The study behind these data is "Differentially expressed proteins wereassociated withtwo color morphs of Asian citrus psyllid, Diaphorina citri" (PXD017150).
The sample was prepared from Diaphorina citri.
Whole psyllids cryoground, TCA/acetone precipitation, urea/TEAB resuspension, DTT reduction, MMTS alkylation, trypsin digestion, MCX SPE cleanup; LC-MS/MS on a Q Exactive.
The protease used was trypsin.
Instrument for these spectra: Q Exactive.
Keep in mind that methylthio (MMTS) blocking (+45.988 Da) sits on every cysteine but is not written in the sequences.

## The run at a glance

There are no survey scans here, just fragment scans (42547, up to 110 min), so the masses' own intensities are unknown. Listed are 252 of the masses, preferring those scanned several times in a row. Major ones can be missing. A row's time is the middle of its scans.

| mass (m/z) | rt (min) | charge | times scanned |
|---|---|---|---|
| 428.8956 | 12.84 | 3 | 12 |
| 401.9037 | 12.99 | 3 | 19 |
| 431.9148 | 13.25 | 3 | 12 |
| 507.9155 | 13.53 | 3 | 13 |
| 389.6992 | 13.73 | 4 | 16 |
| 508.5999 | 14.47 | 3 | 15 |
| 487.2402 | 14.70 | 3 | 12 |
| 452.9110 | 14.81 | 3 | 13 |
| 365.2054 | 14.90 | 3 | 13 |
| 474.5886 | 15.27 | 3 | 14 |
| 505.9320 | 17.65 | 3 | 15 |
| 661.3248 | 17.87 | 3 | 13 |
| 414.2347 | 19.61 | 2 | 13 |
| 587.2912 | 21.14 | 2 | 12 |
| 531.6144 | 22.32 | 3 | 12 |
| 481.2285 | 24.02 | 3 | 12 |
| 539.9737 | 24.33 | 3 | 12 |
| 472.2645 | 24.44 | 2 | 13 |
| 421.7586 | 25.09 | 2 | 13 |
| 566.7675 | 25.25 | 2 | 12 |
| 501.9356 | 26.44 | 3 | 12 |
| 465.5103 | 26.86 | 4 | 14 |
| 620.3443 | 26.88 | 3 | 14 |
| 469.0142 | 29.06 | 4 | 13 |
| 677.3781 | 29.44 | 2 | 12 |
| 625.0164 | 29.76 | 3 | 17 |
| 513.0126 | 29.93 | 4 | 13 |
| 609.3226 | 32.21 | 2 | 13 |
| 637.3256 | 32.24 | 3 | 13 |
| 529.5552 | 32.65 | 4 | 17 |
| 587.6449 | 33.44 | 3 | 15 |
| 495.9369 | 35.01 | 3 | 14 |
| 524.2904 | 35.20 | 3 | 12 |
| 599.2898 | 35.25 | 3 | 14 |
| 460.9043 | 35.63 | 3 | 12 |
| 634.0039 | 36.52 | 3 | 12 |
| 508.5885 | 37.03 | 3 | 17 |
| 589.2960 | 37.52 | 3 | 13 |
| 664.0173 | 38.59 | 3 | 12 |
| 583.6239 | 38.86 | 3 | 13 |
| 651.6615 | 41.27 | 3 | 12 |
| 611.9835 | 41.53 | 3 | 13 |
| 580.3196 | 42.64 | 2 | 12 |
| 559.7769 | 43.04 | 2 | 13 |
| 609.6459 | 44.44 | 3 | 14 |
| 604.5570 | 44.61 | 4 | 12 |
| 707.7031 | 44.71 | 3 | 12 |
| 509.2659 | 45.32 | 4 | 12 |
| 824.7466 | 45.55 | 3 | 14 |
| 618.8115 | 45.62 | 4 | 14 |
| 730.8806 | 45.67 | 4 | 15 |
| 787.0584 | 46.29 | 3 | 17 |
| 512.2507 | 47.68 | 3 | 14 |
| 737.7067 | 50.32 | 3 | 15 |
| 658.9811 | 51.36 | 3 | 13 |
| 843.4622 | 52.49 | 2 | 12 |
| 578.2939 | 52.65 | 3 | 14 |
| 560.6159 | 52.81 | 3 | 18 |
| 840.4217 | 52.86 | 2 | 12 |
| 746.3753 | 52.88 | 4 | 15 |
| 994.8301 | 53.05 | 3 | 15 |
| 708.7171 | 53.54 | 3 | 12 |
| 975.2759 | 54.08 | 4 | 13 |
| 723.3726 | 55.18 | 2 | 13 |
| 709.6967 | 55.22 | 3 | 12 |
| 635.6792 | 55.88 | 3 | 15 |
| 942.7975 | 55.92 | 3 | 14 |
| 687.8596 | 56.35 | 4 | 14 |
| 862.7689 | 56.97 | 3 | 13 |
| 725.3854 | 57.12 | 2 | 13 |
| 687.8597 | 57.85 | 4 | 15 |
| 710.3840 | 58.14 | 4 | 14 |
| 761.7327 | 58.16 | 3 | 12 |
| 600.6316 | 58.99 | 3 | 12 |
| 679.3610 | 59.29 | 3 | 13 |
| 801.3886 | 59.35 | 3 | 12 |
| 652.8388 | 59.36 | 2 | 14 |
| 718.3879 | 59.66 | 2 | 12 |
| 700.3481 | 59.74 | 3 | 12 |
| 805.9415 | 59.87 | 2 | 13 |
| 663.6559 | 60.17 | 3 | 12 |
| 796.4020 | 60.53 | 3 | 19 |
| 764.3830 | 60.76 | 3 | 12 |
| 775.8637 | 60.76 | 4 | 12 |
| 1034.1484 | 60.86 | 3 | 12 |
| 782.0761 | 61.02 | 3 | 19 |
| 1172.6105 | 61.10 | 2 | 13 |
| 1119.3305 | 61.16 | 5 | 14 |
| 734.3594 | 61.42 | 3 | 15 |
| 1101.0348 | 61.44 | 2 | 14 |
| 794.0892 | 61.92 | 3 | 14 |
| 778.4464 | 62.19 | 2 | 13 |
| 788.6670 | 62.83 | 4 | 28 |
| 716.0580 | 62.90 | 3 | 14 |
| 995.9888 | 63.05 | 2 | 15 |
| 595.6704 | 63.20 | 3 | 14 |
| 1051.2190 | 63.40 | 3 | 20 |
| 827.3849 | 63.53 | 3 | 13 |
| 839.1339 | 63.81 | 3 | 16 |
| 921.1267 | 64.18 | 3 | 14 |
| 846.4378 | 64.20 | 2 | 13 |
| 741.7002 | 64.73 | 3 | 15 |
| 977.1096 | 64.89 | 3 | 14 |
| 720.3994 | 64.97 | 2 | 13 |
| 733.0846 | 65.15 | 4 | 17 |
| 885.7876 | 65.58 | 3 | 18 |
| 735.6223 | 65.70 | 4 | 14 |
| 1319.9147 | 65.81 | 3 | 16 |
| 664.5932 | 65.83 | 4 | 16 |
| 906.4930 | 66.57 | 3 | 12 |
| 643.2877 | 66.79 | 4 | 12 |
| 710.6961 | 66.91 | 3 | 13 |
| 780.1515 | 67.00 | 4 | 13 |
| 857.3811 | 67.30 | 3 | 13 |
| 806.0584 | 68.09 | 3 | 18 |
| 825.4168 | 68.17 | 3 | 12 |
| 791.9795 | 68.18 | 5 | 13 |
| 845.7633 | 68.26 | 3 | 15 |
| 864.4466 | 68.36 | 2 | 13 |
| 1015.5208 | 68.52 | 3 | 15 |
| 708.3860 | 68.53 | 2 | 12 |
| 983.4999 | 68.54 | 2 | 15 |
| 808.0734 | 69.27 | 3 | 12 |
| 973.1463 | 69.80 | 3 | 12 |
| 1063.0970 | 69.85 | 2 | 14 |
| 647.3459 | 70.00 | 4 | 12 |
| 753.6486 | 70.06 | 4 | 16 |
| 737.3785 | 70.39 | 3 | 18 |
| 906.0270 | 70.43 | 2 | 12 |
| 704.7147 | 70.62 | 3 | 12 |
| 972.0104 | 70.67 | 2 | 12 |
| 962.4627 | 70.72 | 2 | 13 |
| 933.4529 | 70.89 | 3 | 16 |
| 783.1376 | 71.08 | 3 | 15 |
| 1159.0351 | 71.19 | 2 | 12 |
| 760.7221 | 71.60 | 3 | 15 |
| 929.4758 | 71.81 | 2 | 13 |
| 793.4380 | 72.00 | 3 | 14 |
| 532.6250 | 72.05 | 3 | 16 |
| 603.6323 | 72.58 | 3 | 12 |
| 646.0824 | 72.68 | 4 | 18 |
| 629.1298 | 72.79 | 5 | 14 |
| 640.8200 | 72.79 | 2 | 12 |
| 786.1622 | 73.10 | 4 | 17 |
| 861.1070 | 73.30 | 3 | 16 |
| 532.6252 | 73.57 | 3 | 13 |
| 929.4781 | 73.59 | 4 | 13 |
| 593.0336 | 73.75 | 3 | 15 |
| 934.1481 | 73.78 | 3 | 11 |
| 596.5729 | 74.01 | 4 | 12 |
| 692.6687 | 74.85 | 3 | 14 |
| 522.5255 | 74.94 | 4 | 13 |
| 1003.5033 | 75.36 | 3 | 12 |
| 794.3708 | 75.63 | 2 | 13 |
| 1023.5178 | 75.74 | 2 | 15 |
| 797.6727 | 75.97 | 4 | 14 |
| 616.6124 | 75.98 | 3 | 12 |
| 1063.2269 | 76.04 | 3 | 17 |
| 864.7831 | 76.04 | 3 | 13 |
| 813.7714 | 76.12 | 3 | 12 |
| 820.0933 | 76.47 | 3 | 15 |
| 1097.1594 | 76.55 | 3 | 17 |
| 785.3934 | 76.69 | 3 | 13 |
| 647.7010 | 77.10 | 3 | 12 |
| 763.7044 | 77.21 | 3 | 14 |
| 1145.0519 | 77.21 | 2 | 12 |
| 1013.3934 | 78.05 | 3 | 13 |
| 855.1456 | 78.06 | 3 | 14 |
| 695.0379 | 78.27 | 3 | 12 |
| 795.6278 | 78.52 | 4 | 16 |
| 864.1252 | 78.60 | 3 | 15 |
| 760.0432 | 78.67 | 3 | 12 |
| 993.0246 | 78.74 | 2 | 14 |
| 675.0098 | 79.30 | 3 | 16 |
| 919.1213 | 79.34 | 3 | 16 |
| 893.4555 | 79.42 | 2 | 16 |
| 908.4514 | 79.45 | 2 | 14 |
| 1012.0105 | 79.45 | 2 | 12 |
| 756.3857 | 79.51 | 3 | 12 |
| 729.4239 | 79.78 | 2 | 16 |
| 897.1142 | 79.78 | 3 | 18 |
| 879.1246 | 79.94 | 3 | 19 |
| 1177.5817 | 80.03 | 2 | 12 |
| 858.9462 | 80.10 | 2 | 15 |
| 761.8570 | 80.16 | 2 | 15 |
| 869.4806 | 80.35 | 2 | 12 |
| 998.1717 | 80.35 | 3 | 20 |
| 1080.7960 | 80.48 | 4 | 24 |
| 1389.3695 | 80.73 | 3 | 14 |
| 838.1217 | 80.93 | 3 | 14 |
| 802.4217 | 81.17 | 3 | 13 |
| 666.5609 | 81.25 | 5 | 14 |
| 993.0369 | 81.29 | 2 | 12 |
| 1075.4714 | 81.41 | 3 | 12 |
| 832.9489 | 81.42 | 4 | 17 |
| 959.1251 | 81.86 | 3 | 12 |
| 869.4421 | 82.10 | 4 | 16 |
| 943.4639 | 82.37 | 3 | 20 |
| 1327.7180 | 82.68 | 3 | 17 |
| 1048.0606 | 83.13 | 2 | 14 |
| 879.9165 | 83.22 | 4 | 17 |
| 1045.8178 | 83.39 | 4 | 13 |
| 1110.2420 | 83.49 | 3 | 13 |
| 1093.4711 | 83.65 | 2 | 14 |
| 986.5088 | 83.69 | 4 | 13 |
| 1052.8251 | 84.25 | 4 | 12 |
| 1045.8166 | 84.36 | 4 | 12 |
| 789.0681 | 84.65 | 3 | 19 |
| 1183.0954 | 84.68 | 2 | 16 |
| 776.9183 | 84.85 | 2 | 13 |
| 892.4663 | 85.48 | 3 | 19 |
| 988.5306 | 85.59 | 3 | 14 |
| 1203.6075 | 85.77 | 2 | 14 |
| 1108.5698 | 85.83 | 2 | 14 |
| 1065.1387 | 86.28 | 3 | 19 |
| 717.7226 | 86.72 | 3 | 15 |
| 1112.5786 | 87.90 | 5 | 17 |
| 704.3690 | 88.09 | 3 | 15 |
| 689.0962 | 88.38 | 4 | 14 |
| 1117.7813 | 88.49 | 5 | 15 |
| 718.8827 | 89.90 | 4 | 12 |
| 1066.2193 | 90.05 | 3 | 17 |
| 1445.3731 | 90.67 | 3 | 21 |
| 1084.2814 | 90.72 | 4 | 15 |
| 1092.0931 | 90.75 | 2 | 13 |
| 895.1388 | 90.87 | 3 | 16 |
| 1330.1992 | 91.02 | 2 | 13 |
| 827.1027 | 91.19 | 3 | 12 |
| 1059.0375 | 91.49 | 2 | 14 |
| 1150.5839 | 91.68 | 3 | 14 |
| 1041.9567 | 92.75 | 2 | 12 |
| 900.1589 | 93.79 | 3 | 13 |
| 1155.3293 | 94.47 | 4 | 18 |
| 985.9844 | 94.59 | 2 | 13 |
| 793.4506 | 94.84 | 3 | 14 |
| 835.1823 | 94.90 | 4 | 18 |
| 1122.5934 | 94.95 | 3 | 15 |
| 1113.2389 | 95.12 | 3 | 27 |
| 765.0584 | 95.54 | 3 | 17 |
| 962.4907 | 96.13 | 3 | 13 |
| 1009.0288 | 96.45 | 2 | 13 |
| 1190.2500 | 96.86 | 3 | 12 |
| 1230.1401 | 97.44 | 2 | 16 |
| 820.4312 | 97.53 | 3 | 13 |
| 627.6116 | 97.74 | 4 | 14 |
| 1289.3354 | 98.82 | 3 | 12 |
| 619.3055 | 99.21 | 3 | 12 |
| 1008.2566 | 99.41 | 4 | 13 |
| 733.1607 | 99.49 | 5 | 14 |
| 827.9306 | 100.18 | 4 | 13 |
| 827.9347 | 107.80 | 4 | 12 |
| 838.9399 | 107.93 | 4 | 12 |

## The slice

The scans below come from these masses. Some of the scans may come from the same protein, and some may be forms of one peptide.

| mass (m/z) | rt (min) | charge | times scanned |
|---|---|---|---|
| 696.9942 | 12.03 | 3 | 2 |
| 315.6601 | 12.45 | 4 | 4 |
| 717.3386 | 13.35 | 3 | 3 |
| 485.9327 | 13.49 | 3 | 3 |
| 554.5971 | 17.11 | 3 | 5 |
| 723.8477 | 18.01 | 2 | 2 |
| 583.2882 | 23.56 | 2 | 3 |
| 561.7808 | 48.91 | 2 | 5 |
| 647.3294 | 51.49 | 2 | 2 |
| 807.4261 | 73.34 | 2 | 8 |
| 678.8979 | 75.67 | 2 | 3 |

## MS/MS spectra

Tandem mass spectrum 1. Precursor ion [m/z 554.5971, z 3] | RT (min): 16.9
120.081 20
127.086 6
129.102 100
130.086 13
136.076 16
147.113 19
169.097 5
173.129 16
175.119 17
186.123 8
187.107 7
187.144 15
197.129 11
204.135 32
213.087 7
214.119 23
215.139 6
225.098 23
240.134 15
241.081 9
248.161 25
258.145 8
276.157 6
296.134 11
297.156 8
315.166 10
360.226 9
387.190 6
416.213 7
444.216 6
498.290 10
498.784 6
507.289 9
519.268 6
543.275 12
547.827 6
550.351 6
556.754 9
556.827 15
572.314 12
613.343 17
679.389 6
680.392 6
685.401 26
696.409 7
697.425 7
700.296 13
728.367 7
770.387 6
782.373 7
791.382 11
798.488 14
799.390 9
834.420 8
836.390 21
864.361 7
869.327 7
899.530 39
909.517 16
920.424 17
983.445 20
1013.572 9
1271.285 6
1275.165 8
Ion assignments: no ion series assigned
Putative peptide: not identified

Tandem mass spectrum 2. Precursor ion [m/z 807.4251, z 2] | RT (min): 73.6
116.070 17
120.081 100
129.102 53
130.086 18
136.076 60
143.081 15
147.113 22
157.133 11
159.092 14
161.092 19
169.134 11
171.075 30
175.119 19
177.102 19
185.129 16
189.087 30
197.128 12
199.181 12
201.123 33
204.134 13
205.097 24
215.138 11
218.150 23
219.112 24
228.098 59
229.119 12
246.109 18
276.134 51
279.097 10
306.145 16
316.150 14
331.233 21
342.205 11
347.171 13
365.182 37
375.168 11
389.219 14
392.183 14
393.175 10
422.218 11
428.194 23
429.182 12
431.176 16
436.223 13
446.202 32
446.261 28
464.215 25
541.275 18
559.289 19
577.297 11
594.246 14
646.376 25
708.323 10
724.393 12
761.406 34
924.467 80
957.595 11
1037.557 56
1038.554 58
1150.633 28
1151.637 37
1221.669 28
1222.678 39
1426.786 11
Ion assignments: 120.081 is imm F | 924.467 is y8 | 136.076 is imm Y | 228.098 is b3-H2O | 1038.554 is y9 M+1 | 1037.557 is y9 | 129.102 is y1-H2O | 276.134 is internal GFA | 1222.678 is y11 M+1 | 365.182 is a4 | 1151.637 is y10 M+1 | 761.406 is y7 | 201.123 is y2-NH3 | 446.202 is b5-H2O | 171.075 is b2-H2O | 189.087 is b2 | 1150.633 is y10 | 446.261 is y4 | 1221.669 is y11 | 464.215 is b5 | 646.376 is y6 | 205.097 is internal GF | 219.112 is internal FA | 218.150 is y2 | 147.113 is y1 | 331.233 is y3 | 161.092 is a2 | 559.289 is b6-H2O | 177.102 is internal GF-CO | 246.109 is b3 | 130.086 is y1-NH3 | 431.176 is internal DSID | 185.129 is internal AL | 306.145 is internal TGF | 389.219 is internal GFAL | 392.183 is internal IYD | 316.150 is internal DSI | 229.119 is internal ID | 375.168 is b4-H2O | 577.297 is b6 | 157.133 is internal AL-CO | 342.205 is internal IDL | 393.175 is b4 | 279.097 is internal YD
Putative peptide: STGFALIYDSIDLAK (confident, 99%)

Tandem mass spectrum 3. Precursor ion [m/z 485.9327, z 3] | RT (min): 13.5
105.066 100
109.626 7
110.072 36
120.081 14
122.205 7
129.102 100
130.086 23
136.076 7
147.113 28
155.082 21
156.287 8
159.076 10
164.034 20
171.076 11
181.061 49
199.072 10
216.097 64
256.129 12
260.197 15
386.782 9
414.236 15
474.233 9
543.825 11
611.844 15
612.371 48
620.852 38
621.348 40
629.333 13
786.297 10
Ion assignments: 129.102 is y1-H2O | 216.097 is b2 | 612.371 is y6 | 621.348 is y13^2+ M+1 | 620.852 is y13^2+ | 147.113 is y1 | 130.086 is y1-NH3 | 260.197 is y2 | 611.844 is y13-H2O^2+ | 414.236 is y13^3+ | 256.129 is internal PGT | 199.072 is b2-NH3
Putative peptide: SQPGTSSAKPPSALK (fairly confident, 90%)

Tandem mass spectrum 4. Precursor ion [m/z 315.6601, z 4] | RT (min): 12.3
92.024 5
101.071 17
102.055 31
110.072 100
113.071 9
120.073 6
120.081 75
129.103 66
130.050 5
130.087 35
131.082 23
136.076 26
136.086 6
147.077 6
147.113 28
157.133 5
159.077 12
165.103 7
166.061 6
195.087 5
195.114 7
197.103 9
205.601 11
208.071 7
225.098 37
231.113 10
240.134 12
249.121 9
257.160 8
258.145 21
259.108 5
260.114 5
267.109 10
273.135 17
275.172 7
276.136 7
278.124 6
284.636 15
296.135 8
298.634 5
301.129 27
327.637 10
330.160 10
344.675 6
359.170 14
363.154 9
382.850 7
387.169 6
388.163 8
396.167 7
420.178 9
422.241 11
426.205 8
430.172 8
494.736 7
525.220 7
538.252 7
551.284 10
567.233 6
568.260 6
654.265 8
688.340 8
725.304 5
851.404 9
Ion assignments: 110.072 is imm H | 120.081 is imm F | 129.103 is y1-H2O | 225.098 is internal SH | 130.087 is y1-NH3 | 102.055 is imm E | 147.113 is y1 | 301.129 is internal HY | 136.076 is imm Y | 131.082 is internal AS-CO | 258.145 is y2-NH3 | 273.135 is internal HY-CO | 101.071 is imm Q | 359.170 is y8^3+ | 159.077 is internal AS | 422.241 is y3 | 330.160 is y7^3+ | 267.109 is internal HE | 551.284 is y4 | 197.103 is internal SH-CO | 851.404 is y6 | 296.135 is internal ASH | 688.340 is y5 | 426.205 is y6^2+ | 430.172 is internal YHE | 388.163 is internal SHY | 257.160 is y2-H2O | 525.220 is internal SHYH | 382.850 is y9^3+ | 276.136 is internal FQ | 494.736 is y7^2+ | 538.252 is y8^2+ | 275.172 is y2 | 344.675 is y5^2+ | 278.124 is internal ASH-H2O | 567.233 is internal HYHE | 157.133 is a2
Putative peptide: IASHYHEFQK (confident, 99%)

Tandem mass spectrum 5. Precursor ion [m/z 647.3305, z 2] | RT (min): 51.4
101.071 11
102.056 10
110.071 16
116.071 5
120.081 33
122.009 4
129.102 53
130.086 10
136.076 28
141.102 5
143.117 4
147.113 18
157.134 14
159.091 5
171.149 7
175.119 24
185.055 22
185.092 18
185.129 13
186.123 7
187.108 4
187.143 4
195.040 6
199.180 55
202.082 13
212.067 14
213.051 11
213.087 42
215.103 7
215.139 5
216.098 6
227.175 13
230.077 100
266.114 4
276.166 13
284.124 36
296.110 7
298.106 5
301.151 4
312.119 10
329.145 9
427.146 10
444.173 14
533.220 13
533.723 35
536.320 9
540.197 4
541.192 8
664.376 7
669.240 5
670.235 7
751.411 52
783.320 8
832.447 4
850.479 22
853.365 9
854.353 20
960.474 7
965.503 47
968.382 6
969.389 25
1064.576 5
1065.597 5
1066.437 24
Ion assignments: 230.077 is b2 | 751.411 is y6 | 965.503 is y8 | 120.081 is imm F | 175.119 is y1 | 850.479 is y7 | 212.067 is b2-H2O | 444.173 is b4 | 202.082 is a2 | 276.166 is y2 | 101.071 is imm Q | 213.051 is b2-NH3 | 427.146 is b4-NH3 | 312.119 is b3-NH3 | 329.145 is b3 | 536.320 is y4 | 664.376 is y5 | 1064.576 is y9 | 301.151 is a3
Putative peptide: DNVDVSQFLTR (fairly confident, 90%)

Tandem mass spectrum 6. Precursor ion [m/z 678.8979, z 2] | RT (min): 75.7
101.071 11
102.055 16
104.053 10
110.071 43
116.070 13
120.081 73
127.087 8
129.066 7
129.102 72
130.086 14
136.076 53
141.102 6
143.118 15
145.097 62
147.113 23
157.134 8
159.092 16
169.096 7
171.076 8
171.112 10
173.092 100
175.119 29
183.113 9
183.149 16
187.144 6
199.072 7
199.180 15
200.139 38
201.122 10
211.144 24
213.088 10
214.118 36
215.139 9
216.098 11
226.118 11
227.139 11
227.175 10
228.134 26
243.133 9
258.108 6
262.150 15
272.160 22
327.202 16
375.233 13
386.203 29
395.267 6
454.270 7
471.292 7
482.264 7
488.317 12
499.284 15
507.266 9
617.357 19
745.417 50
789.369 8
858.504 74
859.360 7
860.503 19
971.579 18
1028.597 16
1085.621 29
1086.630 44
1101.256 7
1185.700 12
Ion assignments: 173.092 is b2 | 858.504 is y7 | 145.097 is a2 | 745.417 is y6 | 175.119 is y1 | 386.203 is b4 | 1085.621 is y9 | 272.160 is b3 | 617.357 is y5 | 971.579 is y8 | 102.055 is imm E | 327.202 is internal VNI | 262.150 is y2 | 499.284 is b5 | 375.233 is y3 | 488.317 is y4 | 101.071 is imm Q | 471.292 is y4-NH3 | 482.264 is b5-NH3
Putative peptide: TAVNIIQEILSR (confident, 99%)

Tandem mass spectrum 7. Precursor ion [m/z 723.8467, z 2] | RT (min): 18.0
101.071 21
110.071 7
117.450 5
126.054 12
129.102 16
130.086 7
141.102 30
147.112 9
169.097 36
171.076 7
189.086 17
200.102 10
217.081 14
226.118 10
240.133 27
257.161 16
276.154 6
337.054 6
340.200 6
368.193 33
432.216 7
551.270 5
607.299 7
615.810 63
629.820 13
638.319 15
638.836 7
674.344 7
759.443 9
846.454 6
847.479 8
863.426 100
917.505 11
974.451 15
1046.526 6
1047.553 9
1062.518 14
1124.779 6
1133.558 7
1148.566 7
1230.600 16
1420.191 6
Ion assignments: 863.426 is y7 | 615.810 is y11^2+ | 169.097 is internal PA | 368.193 is internal PAAQ | 141.102 is internal PA-CO | 240.133 is internal PAA | 101.071 is imm Q | 189.086 is a2 | 129.102 is y1-H2O | 1230.600 is y11 | 638.319 is y5 | 974.451 is y8-NH3 | 217.081 is b2 | 1062.518 is y9 | 226.118 is internal QP | 200.102 is internal AQ | 147.112 is y1 | 607.299 is y11-NH3^2+ | 432.216 is y7^2+ | 1133.558 is y10 | 130.086 is y1-NH3 | 276.154 is y2
Putative peptide: SEPAAQPQSFQEK (confident, 99%)

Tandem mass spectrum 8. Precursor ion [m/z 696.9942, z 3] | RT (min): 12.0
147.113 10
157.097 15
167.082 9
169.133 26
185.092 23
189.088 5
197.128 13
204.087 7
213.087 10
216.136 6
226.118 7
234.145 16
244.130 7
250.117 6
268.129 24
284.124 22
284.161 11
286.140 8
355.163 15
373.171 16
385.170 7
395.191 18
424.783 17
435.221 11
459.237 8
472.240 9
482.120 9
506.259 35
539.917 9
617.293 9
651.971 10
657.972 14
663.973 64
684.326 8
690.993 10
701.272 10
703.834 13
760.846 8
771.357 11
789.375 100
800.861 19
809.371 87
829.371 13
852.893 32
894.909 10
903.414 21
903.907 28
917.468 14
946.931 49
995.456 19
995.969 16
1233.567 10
Ion assignments: 789.375 is y8 | 809.371 is y16^2+ | 663.973 is y20^3+ | 946.931 is y19^2+ | 506.259 is y5 | 852.893 is y17^2+ | 169.133 is a2 | 268.129 is internal PST-H2O | 185.092 is internal PS | 284.124 is internal PDA | 903.414 is y18^2+ | 995.456 is y20^2+ | 800.861 is y16-NH3^2+ | 395.191 is y8^2+ | 373.171 is internal PSTS | 234.145 is y2 | 157.097 is internal PS-CO | 355.163 is internal PADA | 917.468 is y9 | 197.128 is b2 | 435.221 is y4 | 771.357 is y8-H2O | 284.161 is b3 | 894.909 is y18-NH3^2+ | 1233.567 is y12 | 213.087 is internal PD | 147.113 is y1 | 690.993 is prec-H2O^3+ | 167.082 is internal PS-H2O | 617.293 is y12^2+ | 472.240 is b5 | 286.140 is internal PST | 760.846 is y15^2+ | 459.237 is y9^2+ | 684.326 is b7 | 244.130 is internal DK | 385.170 is internal PDAT | 216.136 is y2-H2O | 189.088 is internal ST
Putative peptide: VPSTSPDATSNDKPADASNSK (confident, 99%)

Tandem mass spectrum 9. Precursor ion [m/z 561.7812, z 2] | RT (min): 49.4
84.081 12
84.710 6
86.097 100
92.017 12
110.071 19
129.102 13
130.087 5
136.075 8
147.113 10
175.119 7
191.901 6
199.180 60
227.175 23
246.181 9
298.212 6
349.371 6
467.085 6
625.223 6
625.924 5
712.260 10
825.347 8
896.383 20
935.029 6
Ion assignments: 86.097 is imm L/I | 199.180 is a2 | 227.175 is b2 | 896.383 is y8 | 129.102 is y1-H2O | 84.081 is imm K-NH3 | 147.113 is y1 | 712.260 is y6 | 246.181 is y2 | 825.347 is y7 | 298.212 is b3 | 625.223 is y5 | 130.087 is y1-NH3
Putative peptide: LIALSCDDVK (confident, 99%)

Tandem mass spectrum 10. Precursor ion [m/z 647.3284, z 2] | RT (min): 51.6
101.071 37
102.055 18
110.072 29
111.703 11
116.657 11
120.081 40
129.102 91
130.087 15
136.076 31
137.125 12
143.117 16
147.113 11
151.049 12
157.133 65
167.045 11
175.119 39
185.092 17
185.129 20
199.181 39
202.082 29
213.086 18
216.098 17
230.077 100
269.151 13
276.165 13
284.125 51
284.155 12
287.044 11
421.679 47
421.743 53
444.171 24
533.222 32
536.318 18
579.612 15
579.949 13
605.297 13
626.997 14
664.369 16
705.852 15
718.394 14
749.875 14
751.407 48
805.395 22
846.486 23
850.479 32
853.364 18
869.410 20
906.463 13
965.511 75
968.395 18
The same precursor as scan 5 and at about the same time. Shared peaks include that scan's b4, y1, y2, y4, y5, y6, y7 and y8.
Ion assignments: 230.077 is b2 | 965.511 is y8 | 751.407 is y6 | 120.081 is imm F | 175.119 is y1 | 101.071 is imm Q | 850.479 is y7 | 202.082 is a2 | 444.171 is b4 | 536.318 is y4 | 664.369 is y5 | 276.165 is y2
Putative peptide: DNVDVSQFLTR (confident, 99%)

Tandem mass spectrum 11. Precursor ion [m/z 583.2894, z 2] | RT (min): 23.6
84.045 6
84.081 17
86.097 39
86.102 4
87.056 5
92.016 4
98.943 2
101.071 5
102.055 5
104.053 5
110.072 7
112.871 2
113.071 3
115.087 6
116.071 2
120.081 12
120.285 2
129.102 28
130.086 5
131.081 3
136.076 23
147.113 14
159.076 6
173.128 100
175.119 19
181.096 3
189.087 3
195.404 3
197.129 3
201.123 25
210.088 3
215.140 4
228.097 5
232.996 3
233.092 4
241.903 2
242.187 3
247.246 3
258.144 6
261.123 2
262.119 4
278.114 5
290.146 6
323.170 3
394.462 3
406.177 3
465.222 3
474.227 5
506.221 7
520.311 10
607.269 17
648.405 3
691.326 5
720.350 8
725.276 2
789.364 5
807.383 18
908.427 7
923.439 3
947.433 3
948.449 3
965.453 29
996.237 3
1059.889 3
Ion assignments: 173.128 is a2 | 86.097 is imm L/I | 965.453 is y9 | 201.123 is b2 | 175.119 is y1 | 807.383 is y7 | 607.269 is y5 | 720.350 is y6 | 908.427 is y8 | 506.221 is y4 | 84.045 is imm E-H2O | 159.076 is internal GT | 290.146 is y2 | 258.144 is b3 | 102.055 is imm E | 474.227 is y9-H2O^2+ | 215.140 is internal LT | 131.081 is internal GT-CO | 189.087 is internal TS | 947.433 is y9-H2O | 197.129 is internal LT-H2O
Putative peptide: SLGTSLTSEDR (confident, 99%)

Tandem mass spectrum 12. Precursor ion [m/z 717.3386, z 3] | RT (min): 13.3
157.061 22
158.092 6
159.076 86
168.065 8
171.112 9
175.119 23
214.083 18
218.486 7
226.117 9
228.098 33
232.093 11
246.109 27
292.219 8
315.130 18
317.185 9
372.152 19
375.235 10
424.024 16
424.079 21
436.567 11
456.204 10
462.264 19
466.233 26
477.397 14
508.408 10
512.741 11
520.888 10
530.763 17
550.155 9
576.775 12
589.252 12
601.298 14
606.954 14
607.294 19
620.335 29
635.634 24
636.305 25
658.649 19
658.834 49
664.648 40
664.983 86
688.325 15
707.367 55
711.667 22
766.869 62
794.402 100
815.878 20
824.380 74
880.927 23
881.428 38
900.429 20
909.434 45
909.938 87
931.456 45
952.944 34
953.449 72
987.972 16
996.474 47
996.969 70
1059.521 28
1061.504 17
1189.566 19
Ion assignments: 794.402 is y8 | 909.938 is y17^2+ M+1 | 159.076 is b2 | 664.983 is y19^3+ M+1 | 824.380 is y15^2+ | 953.449 is y18^2+ M+1 | 996.969 is y19^2+ M+1 | 766.869 is y14^2+ | 707.367 is y7 | 658.834 is y12^2+ | 996.474 is y19^2+ | 931.456 is y9 | 909.434 is y17^2+ | 664.648 is y19^3+ | 881.428 is y16^2+ M+1 | 952.944 is y18^2+ | 228.098 is b3-H2O | 620.335 is y6 | 1059.521 is y10 | 246.109 is b3 | 466.233 is y9^2+ | 635.634 is y18^3+ | 880.927 is y16^2+ | 175.119 is y1 | 711.667 is prec-NH3^3+ | 900.429 is y17-H2O^2+ | 815.878 is y15-NH3^2+ | 372.152 is b5-H2O | 462.264 is y4 | 315.130 is b4-H2O | 214.083 is internal SSG-H2O | 688.325 is y20^3+ | 232.093 is internal SSG | 375.235 is y3 | 171.112 is internal GL | 158.092 is y1-NH3
Putative peptide: SASSGLDTDKEQHSSGTSSLR (confident, 99%)

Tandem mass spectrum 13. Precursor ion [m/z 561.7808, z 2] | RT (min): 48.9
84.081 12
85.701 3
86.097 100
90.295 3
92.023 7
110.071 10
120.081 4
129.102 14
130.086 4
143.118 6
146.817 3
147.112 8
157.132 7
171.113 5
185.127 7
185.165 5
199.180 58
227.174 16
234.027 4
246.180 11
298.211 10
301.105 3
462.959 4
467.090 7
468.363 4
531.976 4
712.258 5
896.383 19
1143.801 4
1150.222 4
The same precursor as scan 9. Recurring here: that scan's b2, b3, y1, y2, y6 and y8.
Ion assignments: 86.097 is imm L/I | 199.180 is a2 | 896.383 is y8 | 227.174 is b2 | 129.102 is y1-H2O | 84.081 is imm K-NH3 | 246.180 is y2 | 298.211 is b3 | 147.112 is y1 | 467.090 is internal SCDD | 185.127 is internal IA | 157.132 is internal IA-CO | 712.258 is y6 | 130.086 is y1-NH3
Putative peptide: LIALSCDDVK (confident, 99%)

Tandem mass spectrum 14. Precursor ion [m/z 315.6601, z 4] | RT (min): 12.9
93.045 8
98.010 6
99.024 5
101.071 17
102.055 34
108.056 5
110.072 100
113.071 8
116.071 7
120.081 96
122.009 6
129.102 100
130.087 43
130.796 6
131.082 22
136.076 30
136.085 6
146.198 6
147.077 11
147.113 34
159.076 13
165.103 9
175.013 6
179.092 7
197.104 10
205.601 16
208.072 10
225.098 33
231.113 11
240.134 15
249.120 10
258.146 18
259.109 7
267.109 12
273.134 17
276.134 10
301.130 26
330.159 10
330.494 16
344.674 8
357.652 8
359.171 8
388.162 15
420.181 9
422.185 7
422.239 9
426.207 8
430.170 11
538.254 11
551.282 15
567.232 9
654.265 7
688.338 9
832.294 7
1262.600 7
The same precursor as scan 4. The peaks in common include scan 4's y3, y4, y5, y5^2+, y6^2+, y7^3+, y8^2+ and y8^3+.
Ion assignments: 110.072 is imm H | 129.102 is y1-H2O | 120.081 is imm F | 130.087 is y1-NH3 | 102.055 is imm E | 147.113 is y1 | 225.098 is internal SH | 136.076 is imm Y | 301.130 is internal HY | 131.082 is internal AS-CO | 258.146 is y2-NH3 | 101.071 is imm Q | 273.134 is internal HY-CO | 551.282 is y4 | 388.162 is internal SHY | 159.076 is internal AS | 267.109 is internal HE | 538.254 is y8^2+ | 430.170 is internal YHE | 330.159 is y7^3+ | 276.134 is internal FQ | 197.104 is internal SH-CO | 422.239 is y3 | 567.232 is internal HYHE | 688.338 is y5 | 359.171 is y8^3+ | 344.674 is y5^2+ | 426.207 is y6^2+
Putative peptide: IASHYHEFQK (confident, 99%)

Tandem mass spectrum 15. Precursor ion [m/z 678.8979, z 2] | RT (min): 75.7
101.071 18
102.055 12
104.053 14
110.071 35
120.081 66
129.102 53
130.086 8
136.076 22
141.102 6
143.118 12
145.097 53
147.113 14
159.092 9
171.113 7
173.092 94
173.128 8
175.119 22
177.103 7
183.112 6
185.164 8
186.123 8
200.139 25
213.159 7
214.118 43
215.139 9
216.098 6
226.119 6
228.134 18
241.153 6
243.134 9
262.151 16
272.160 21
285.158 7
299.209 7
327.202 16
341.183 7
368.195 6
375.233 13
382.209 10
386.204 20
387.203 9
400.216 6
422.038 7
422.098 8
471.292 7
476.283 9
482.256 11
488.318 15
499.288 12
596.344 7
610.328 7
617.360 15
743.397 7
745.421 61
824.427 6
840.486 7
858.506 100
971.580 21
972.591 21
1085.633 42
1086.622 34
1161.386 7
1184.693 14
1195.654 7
Same precursor as scan 6 and at about the same time. The peaks in common include scan 6's y2, y3, y4, y5, y6, y7, y8 and y9.
Ion assignments: 858.506 is y7 | 173.092 is b2 | 745.421 is y6 | 145.097 is a2 | 214.118 is internal VN | 1085.633 is y9 | 200.139 is internal NI-CO | 175.119 is y1 | 972.591 is y8 M+1 | 971.580 is y8 | 272.160 is b3 | 386.204 is b4 | 101.071 is imm Q | 228.134 is internal NI | 262.151 is y2 | 327.202 is internal VNI | 617.360 is y5 | 488.318 is y4 | 1184.693 is y10 | 375.233 is y3 | 143.118 is internal AV-CO | 499.288 is b5 | 102.055 is imm E | 482.256 is b5-NH3 | 243.134 is internal EI | 215.139 is internal EI-CO | 186.123 is internal VN-CO | 285.158 is internal AVN | 171.113 is internal AV | 840.486 is y7-H2O | 471.292 is y4-NH3 | 368.195 is b4-H2O
Putative peptide: TAVNIIQEILSR (confident, 99%)

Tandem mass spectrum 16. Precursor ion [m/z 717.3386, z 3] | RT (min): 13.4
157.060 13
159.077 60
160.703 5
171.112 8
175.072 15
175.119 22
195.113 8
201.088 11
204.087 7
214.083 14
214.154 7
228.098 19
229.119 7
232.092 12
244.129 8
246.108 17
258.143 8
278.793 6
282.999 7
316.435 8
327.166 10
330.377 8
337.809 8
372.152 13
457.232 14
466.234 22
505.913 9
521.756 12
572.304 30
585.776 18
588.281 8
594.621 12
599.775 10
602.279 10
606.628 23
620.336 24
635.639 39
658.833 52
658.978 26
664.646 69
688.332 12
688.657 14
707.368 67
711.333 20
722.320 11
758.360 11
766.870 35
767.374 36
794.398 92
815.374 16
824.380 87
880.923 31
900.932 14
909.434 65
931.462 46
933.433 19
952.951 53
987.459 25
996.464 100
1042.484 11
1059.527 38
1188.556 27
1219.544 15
Same precursor as scan 12 and at about the same time. The peaks in common include scan 12's y14^2+, y15^2+, y16^2+, y17^2+, y18^2+, y18^3+, y19^2+ and y19^3+.
Ion assignments: 996.464 is y19^2+ | 794.398 is y8 | 824.380 is y15^2+ | 664.646 is y19^3+ | 707.368 is y7 | 909.434 is y17^2+ | 159.077 is b2 | 952.951 is y18^2+ | 658.833 is y12^2+ | 931.462 is y9 | 635.639 is y18^3+ | 1059.527 is y10 | 767.374 is y14^2+ M+1 | 766.870 is y14^2+ | 880.923 is y16^2+ | 1188.556 is y11 | 987.459 is y19-H2O^2+ | 620.336 is y6 | 175.119 is y1 | 466.234 is y9^2+ | 711.333 is prec-H2O^3+ | 228.098 is b3-H2O | 585.776 is y11-H2O^2+ | 246.108 is b3 | 815.374 is y15-H2O^2+ | 1219.544 is b12 | 175.072 is internal SS | 457.232 is y9-H2O^2+ | 214.083 is internal SSG-H2O | 157.060 is internal SS-H2O | 372.152 is b5-H2O | 232.092 is internal SSG | 1042.484 is y10-NH3 | 758.360 is y14-NH3^2+ | 722.320 is b14^2+ | 244.129 is internal DK | 258.143 is internal KE | 171.112 is internal GL | 229.119 is internal LD
Putative peptide: SASSGLDTDKEQHSSGTSSLR (confident, 99%)

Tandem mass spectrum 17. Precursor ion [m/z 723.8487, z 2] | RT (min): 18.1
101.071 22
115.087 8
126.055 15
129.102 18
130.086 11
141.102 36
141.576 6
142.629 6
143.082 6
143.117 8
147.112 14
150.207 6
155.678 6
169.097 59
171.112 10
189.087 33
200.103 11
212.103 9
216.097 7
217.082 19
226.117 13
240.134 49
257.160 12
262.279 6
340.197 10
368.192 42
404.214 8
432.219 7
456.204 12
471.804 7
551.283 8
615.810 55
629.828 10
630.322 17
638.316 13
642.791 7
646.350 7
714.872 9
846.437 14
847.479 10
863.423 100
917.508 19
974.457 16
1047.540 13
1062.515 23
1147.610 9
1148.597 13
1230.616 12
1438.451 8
The same precursor as scan 7 and at about the same time. Shared peaks include scan 7's b2, y1, y5, y7, y7^2+, y9, y11 and y11^2+.
Ion assignments: 863.423 is y7 | 615.810 is y11^2+ | 240.134 is internal PAA | 368.192 is internal PAAQ | 189.087 is a2 | 1062.515 is y9 | 101.071 is imm Q | 217.082 is b2 | 129.102 is y1-H2O | 974.457 is y8-NH3 | 147.112 is y1 | 638.316 is y5 | 1230.616 is y11 | 456.204 is b5 | 130.086 is y1-NH3 | 404.214 is y3 | 551.283 is y4 | 432.219 is y7^2+
Putative peptide: SEPAAQPQSFQEK (confident, 99%)

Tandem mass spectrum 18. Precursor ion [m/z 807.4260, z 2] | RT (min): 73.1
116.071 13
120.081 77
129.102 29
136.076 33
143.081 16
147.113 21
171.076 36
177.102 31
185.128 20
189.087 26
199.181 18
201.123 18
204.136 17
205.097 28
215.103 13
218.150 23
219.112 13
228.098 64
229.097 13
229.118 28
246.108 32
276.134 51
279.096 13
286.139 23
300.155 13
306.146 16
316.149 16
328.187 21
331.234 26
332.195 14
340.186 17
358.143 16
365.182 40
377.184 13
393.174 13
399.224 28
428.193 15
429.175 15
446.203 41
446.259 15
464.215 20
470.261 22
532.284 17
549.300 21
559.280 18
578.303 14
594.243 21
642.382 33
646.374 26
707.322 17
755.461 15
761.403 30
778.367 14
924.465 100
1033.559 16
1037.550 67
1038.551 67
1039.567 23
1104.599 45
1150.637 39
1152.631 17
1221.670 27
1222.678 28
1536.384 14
Same precursor as scan 2. Shared peaks include that scan's y3, y4, y6, y7, y8, y9, y10 and y11.
Ion assignments: 924.465 is y8 | 120.081 is imm F | 1037.550 is y9 | 1038.551 is y9 M+1 | 228.098 is b3-H2O | 276.134 is internal GFA | 446.203 is b5-H2O | 365.182 is a4 | 1150.637 is y10 | 171.076 is b2-H2O | 136.076 is imm Y | 246.108 is b3 | 177.102 is internal GF-CO | 761.403 is y7 | 129.102 is y1-H2O | 229.118 is internal ID | 1222.678 is y11 M+1 | 205.097 is internal GF | 1221.670 is y11 | 189.087 is b2 | 331.234 is y3 | 646.374 is y6 | 218.150 is y2 | 147.113 is y1 | 464.215 is b5 | 185.128 is internal AL | 559.280 is b6-H2O | 201.123 is y2-NH3 | 306.146 is internal TGF | 316.149 is internal DSI | 446.259 is y4 | 332.195 is internal FAL | 377.184 is internal TGFA | 300.155 is internal DLA | 393.174 is b4 | 279.096 is internal YD | 219.112 is internal FA
Putative peptide: STGFALIYDSIDLAK (confident, 99%)

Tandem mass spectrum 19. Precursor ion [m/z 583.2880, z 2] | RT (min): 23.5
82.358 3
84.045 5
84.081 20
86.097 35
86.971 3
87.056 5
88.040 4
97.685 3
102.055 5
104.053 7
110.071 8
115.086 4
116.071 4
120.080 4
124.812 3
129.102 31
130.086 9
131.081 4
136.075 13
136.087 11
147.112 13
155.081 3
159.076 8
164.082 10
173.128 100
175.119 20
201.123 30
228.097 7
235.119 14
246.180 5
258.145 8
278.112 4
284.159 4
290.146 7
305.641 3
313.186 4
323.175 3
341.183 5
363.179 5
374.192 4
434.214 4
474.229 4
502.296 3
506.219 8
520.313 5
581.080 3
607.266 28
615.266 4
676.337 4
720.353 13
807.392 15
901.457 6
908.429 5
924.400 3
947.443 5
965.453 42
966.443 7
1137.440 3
Same precursor as scan 11 and at about the same time. Shared peaks include that scan's y1, y2, y4, y5, y6, y7, y8 and y9.
Ion assignments: 173.128 is a2 | 965.453 is y9 | 86.097 is imm L/I | 201.123 is b2 | 607.266 is y5 | 175.119 is y1 | 807.392 is y7 | 720.353 is y6 | 506.219 is y4 | 159.076 is internal GT | 258.145 is b3 | 290.146 is y2 | 908.429 is y8 | 102.055 is imm E | 947.443 is y9-H2O | 341.183 is b4-H2O | 84.045 is imm E-H2O | 88.040 is imm D | 474.229 is y9-H2O^2+ | 131.081 is internal GT-CO
Putative peptide: SLGTSLTSEDR (confident, 99%)

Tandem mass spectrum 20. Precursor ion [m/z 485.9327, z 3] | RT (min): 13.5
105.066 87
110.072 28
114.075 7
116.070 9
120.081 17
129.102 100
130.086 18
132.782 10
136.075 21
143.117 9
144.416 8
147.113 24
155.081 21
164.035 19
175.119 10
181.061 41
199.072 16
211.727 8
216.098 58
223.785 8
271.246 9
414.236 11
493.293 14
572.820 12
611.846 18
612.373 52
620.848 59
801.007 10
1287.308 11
The same precursor as scan 3 and at about the same time. Recurring here: scan 3's b2, y1, y6, y13^2+ and y13^3+.
Ion assignments: 129.102 is y1-H2O | 620.848 is y13^2+ | 216.098 is b2 | 612.373 is y6 | 147.113 is y1 | 611.846 is y13-H2O^2+ | 130.086 is y1-NH3 | 199.072 is b2-NH3 | 493.293 is y10^2+ | 414.236 is y13^3+
Putative peptide: SQPGTSSAKPPSALK (fairly confident, 90%)

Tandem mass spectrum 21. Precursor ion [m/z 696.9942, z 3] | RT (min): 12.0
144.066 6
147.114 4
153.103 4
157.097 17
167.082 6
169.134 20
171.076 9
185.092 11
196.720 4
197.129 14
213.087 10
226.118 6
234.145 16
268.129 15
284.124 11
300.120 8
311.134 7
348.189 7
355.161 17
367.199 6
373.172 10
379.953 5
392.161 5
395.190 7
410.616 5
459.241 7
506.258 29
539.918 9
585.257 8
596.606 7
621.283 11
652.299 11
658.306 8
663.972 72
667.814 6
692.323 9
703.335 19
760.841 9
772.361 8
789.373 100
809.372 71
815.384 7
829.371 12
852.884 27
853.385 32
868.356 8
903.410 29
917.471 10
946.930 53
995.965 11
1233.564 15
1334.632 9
Same precursor as scan 8 and at about the same time. Recurring here: scan 8's y9^2+, y12, y15^2+, y16^2+, y17^2+, y18^2+, y19^2+ and y20^3+.
Ion assignments: 789.373 is y8 | 663.972 is y20^3+ | 809.372 is y16^2+ | 946.930 is y19^2+ | 853.385 is y17^2+ M+1 | 903.410 is y18^2+ | 506.258 is y5 | 852.884 is y17^2+ | 169.134 is a2 | 703.335 is y14^2+ | 355.161 is internal PADA | 157.097 is internal PS-CO | 234.145 is y2 | 1233.564 is y12 | 197.129 is b2 | 185.092 is internal PS | 284.124 is internal PDA | 621.283 is y6 | 373.172 is internal PSTS | 213.087 is internal PD | 917.471 is y9 | 692.323 is y7 | 760.841 is y15^2+ | 1334.632 is y13 | 772.361 is y8-NH3 | 300.120 is internal SPD | 585.257 is internal PSTSPD | 459.241 is y9^2+ | 348.189 is y3 | 395.190 is y8^2+ | 367.199 is b4-H2O | 667.814 is y13^2+ | 167.082 is internal PS-H2O | 147.114 is y1
Putative peptide: VPSTSPDATSNDKPADASNSK (confident, 99%)

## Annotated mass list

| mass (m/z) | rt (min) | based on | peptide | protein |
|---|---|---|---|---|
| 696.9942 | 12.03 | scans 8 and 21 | VPSTSPDATSNDKPADASNSK | LOW QUALITY PROTEIN: uncharacterized protein LOC103520694 (A0A3Q0JK34) |
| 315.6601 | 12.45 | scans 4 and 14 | IASHYHEFQK | Eukaryotic translation initiation factor 2 subunit 3-like (A0A3Q0J645) |
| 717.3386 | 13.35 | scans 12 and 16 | SASSGLDTDKEQHSSGTSSLR | LOW QUALITY PROTEIN: uncharacterized protein LOC103520694 (A0A3Q0JK34) |
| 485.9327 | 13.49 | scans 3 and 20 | SQPGTSSAKPPSALK | LOW QUALITY PROTEIN: uncharacterized protein LOC103520694 (A0A3Q0JK34) |
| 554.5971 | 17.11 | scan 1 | no label | - |
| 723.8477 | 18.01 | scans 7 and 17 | SEPAAQPQSFQEK | LOW QUALITY PROTEIN: uncharacterized protein LOC103520694 (A0A3Q0JK34) |
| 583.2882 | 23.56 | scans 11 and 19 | SLGTSLTSEDR | LOW QUALITY PROTEIN: uncharacterized protein LOC103520694 (A0A3Q0JK34) |
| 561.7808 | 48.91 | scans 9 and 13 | LIALSCDDVK | Eukaryotic translation initiation factor 2 subunit 3-like (A0A3Q0J645) |
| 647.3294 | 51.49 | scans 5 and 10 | DNVDVSQFLTR | LOW QUALITY PROTEIN: uncharacterized protein LOC103520694 (A0A3Q0JK34) |
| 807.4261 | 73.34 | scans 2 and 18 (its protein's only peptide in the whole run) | STGFALIYDSIDLAK | 40S ribosomal protein S24 (A0A1S3CWE0) (rests on one peptide) |
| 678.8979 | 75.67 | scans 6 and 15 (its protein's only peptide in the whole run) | TAVNIIQEILSR | Uncharacterized protein LOC103521477 (A0A1S3DMH1) (rests on one peptide) |

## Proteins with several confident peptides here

- Scans 3, 5, 7, 8, 10, 11, 12, 16, 17, 19, 20 and 21: 6 peptides of LOW QUALITY PROTEIN: uncharacterized protein LOC103520694 (LOC103520694, A0A3Q0JK34). These scans cover residues 187-197, 468-488, 569-596, 842-862 and 937-947 of its 2083 residues.
- Scans 4, 9, 13 and 14: 2 peptides of Eukaryotic translation initiation factor 2 subunit 3-like (LOC103513438, A0A3Q0J645). These scans cover residues 240-249 and 254-263 of its 551 residues.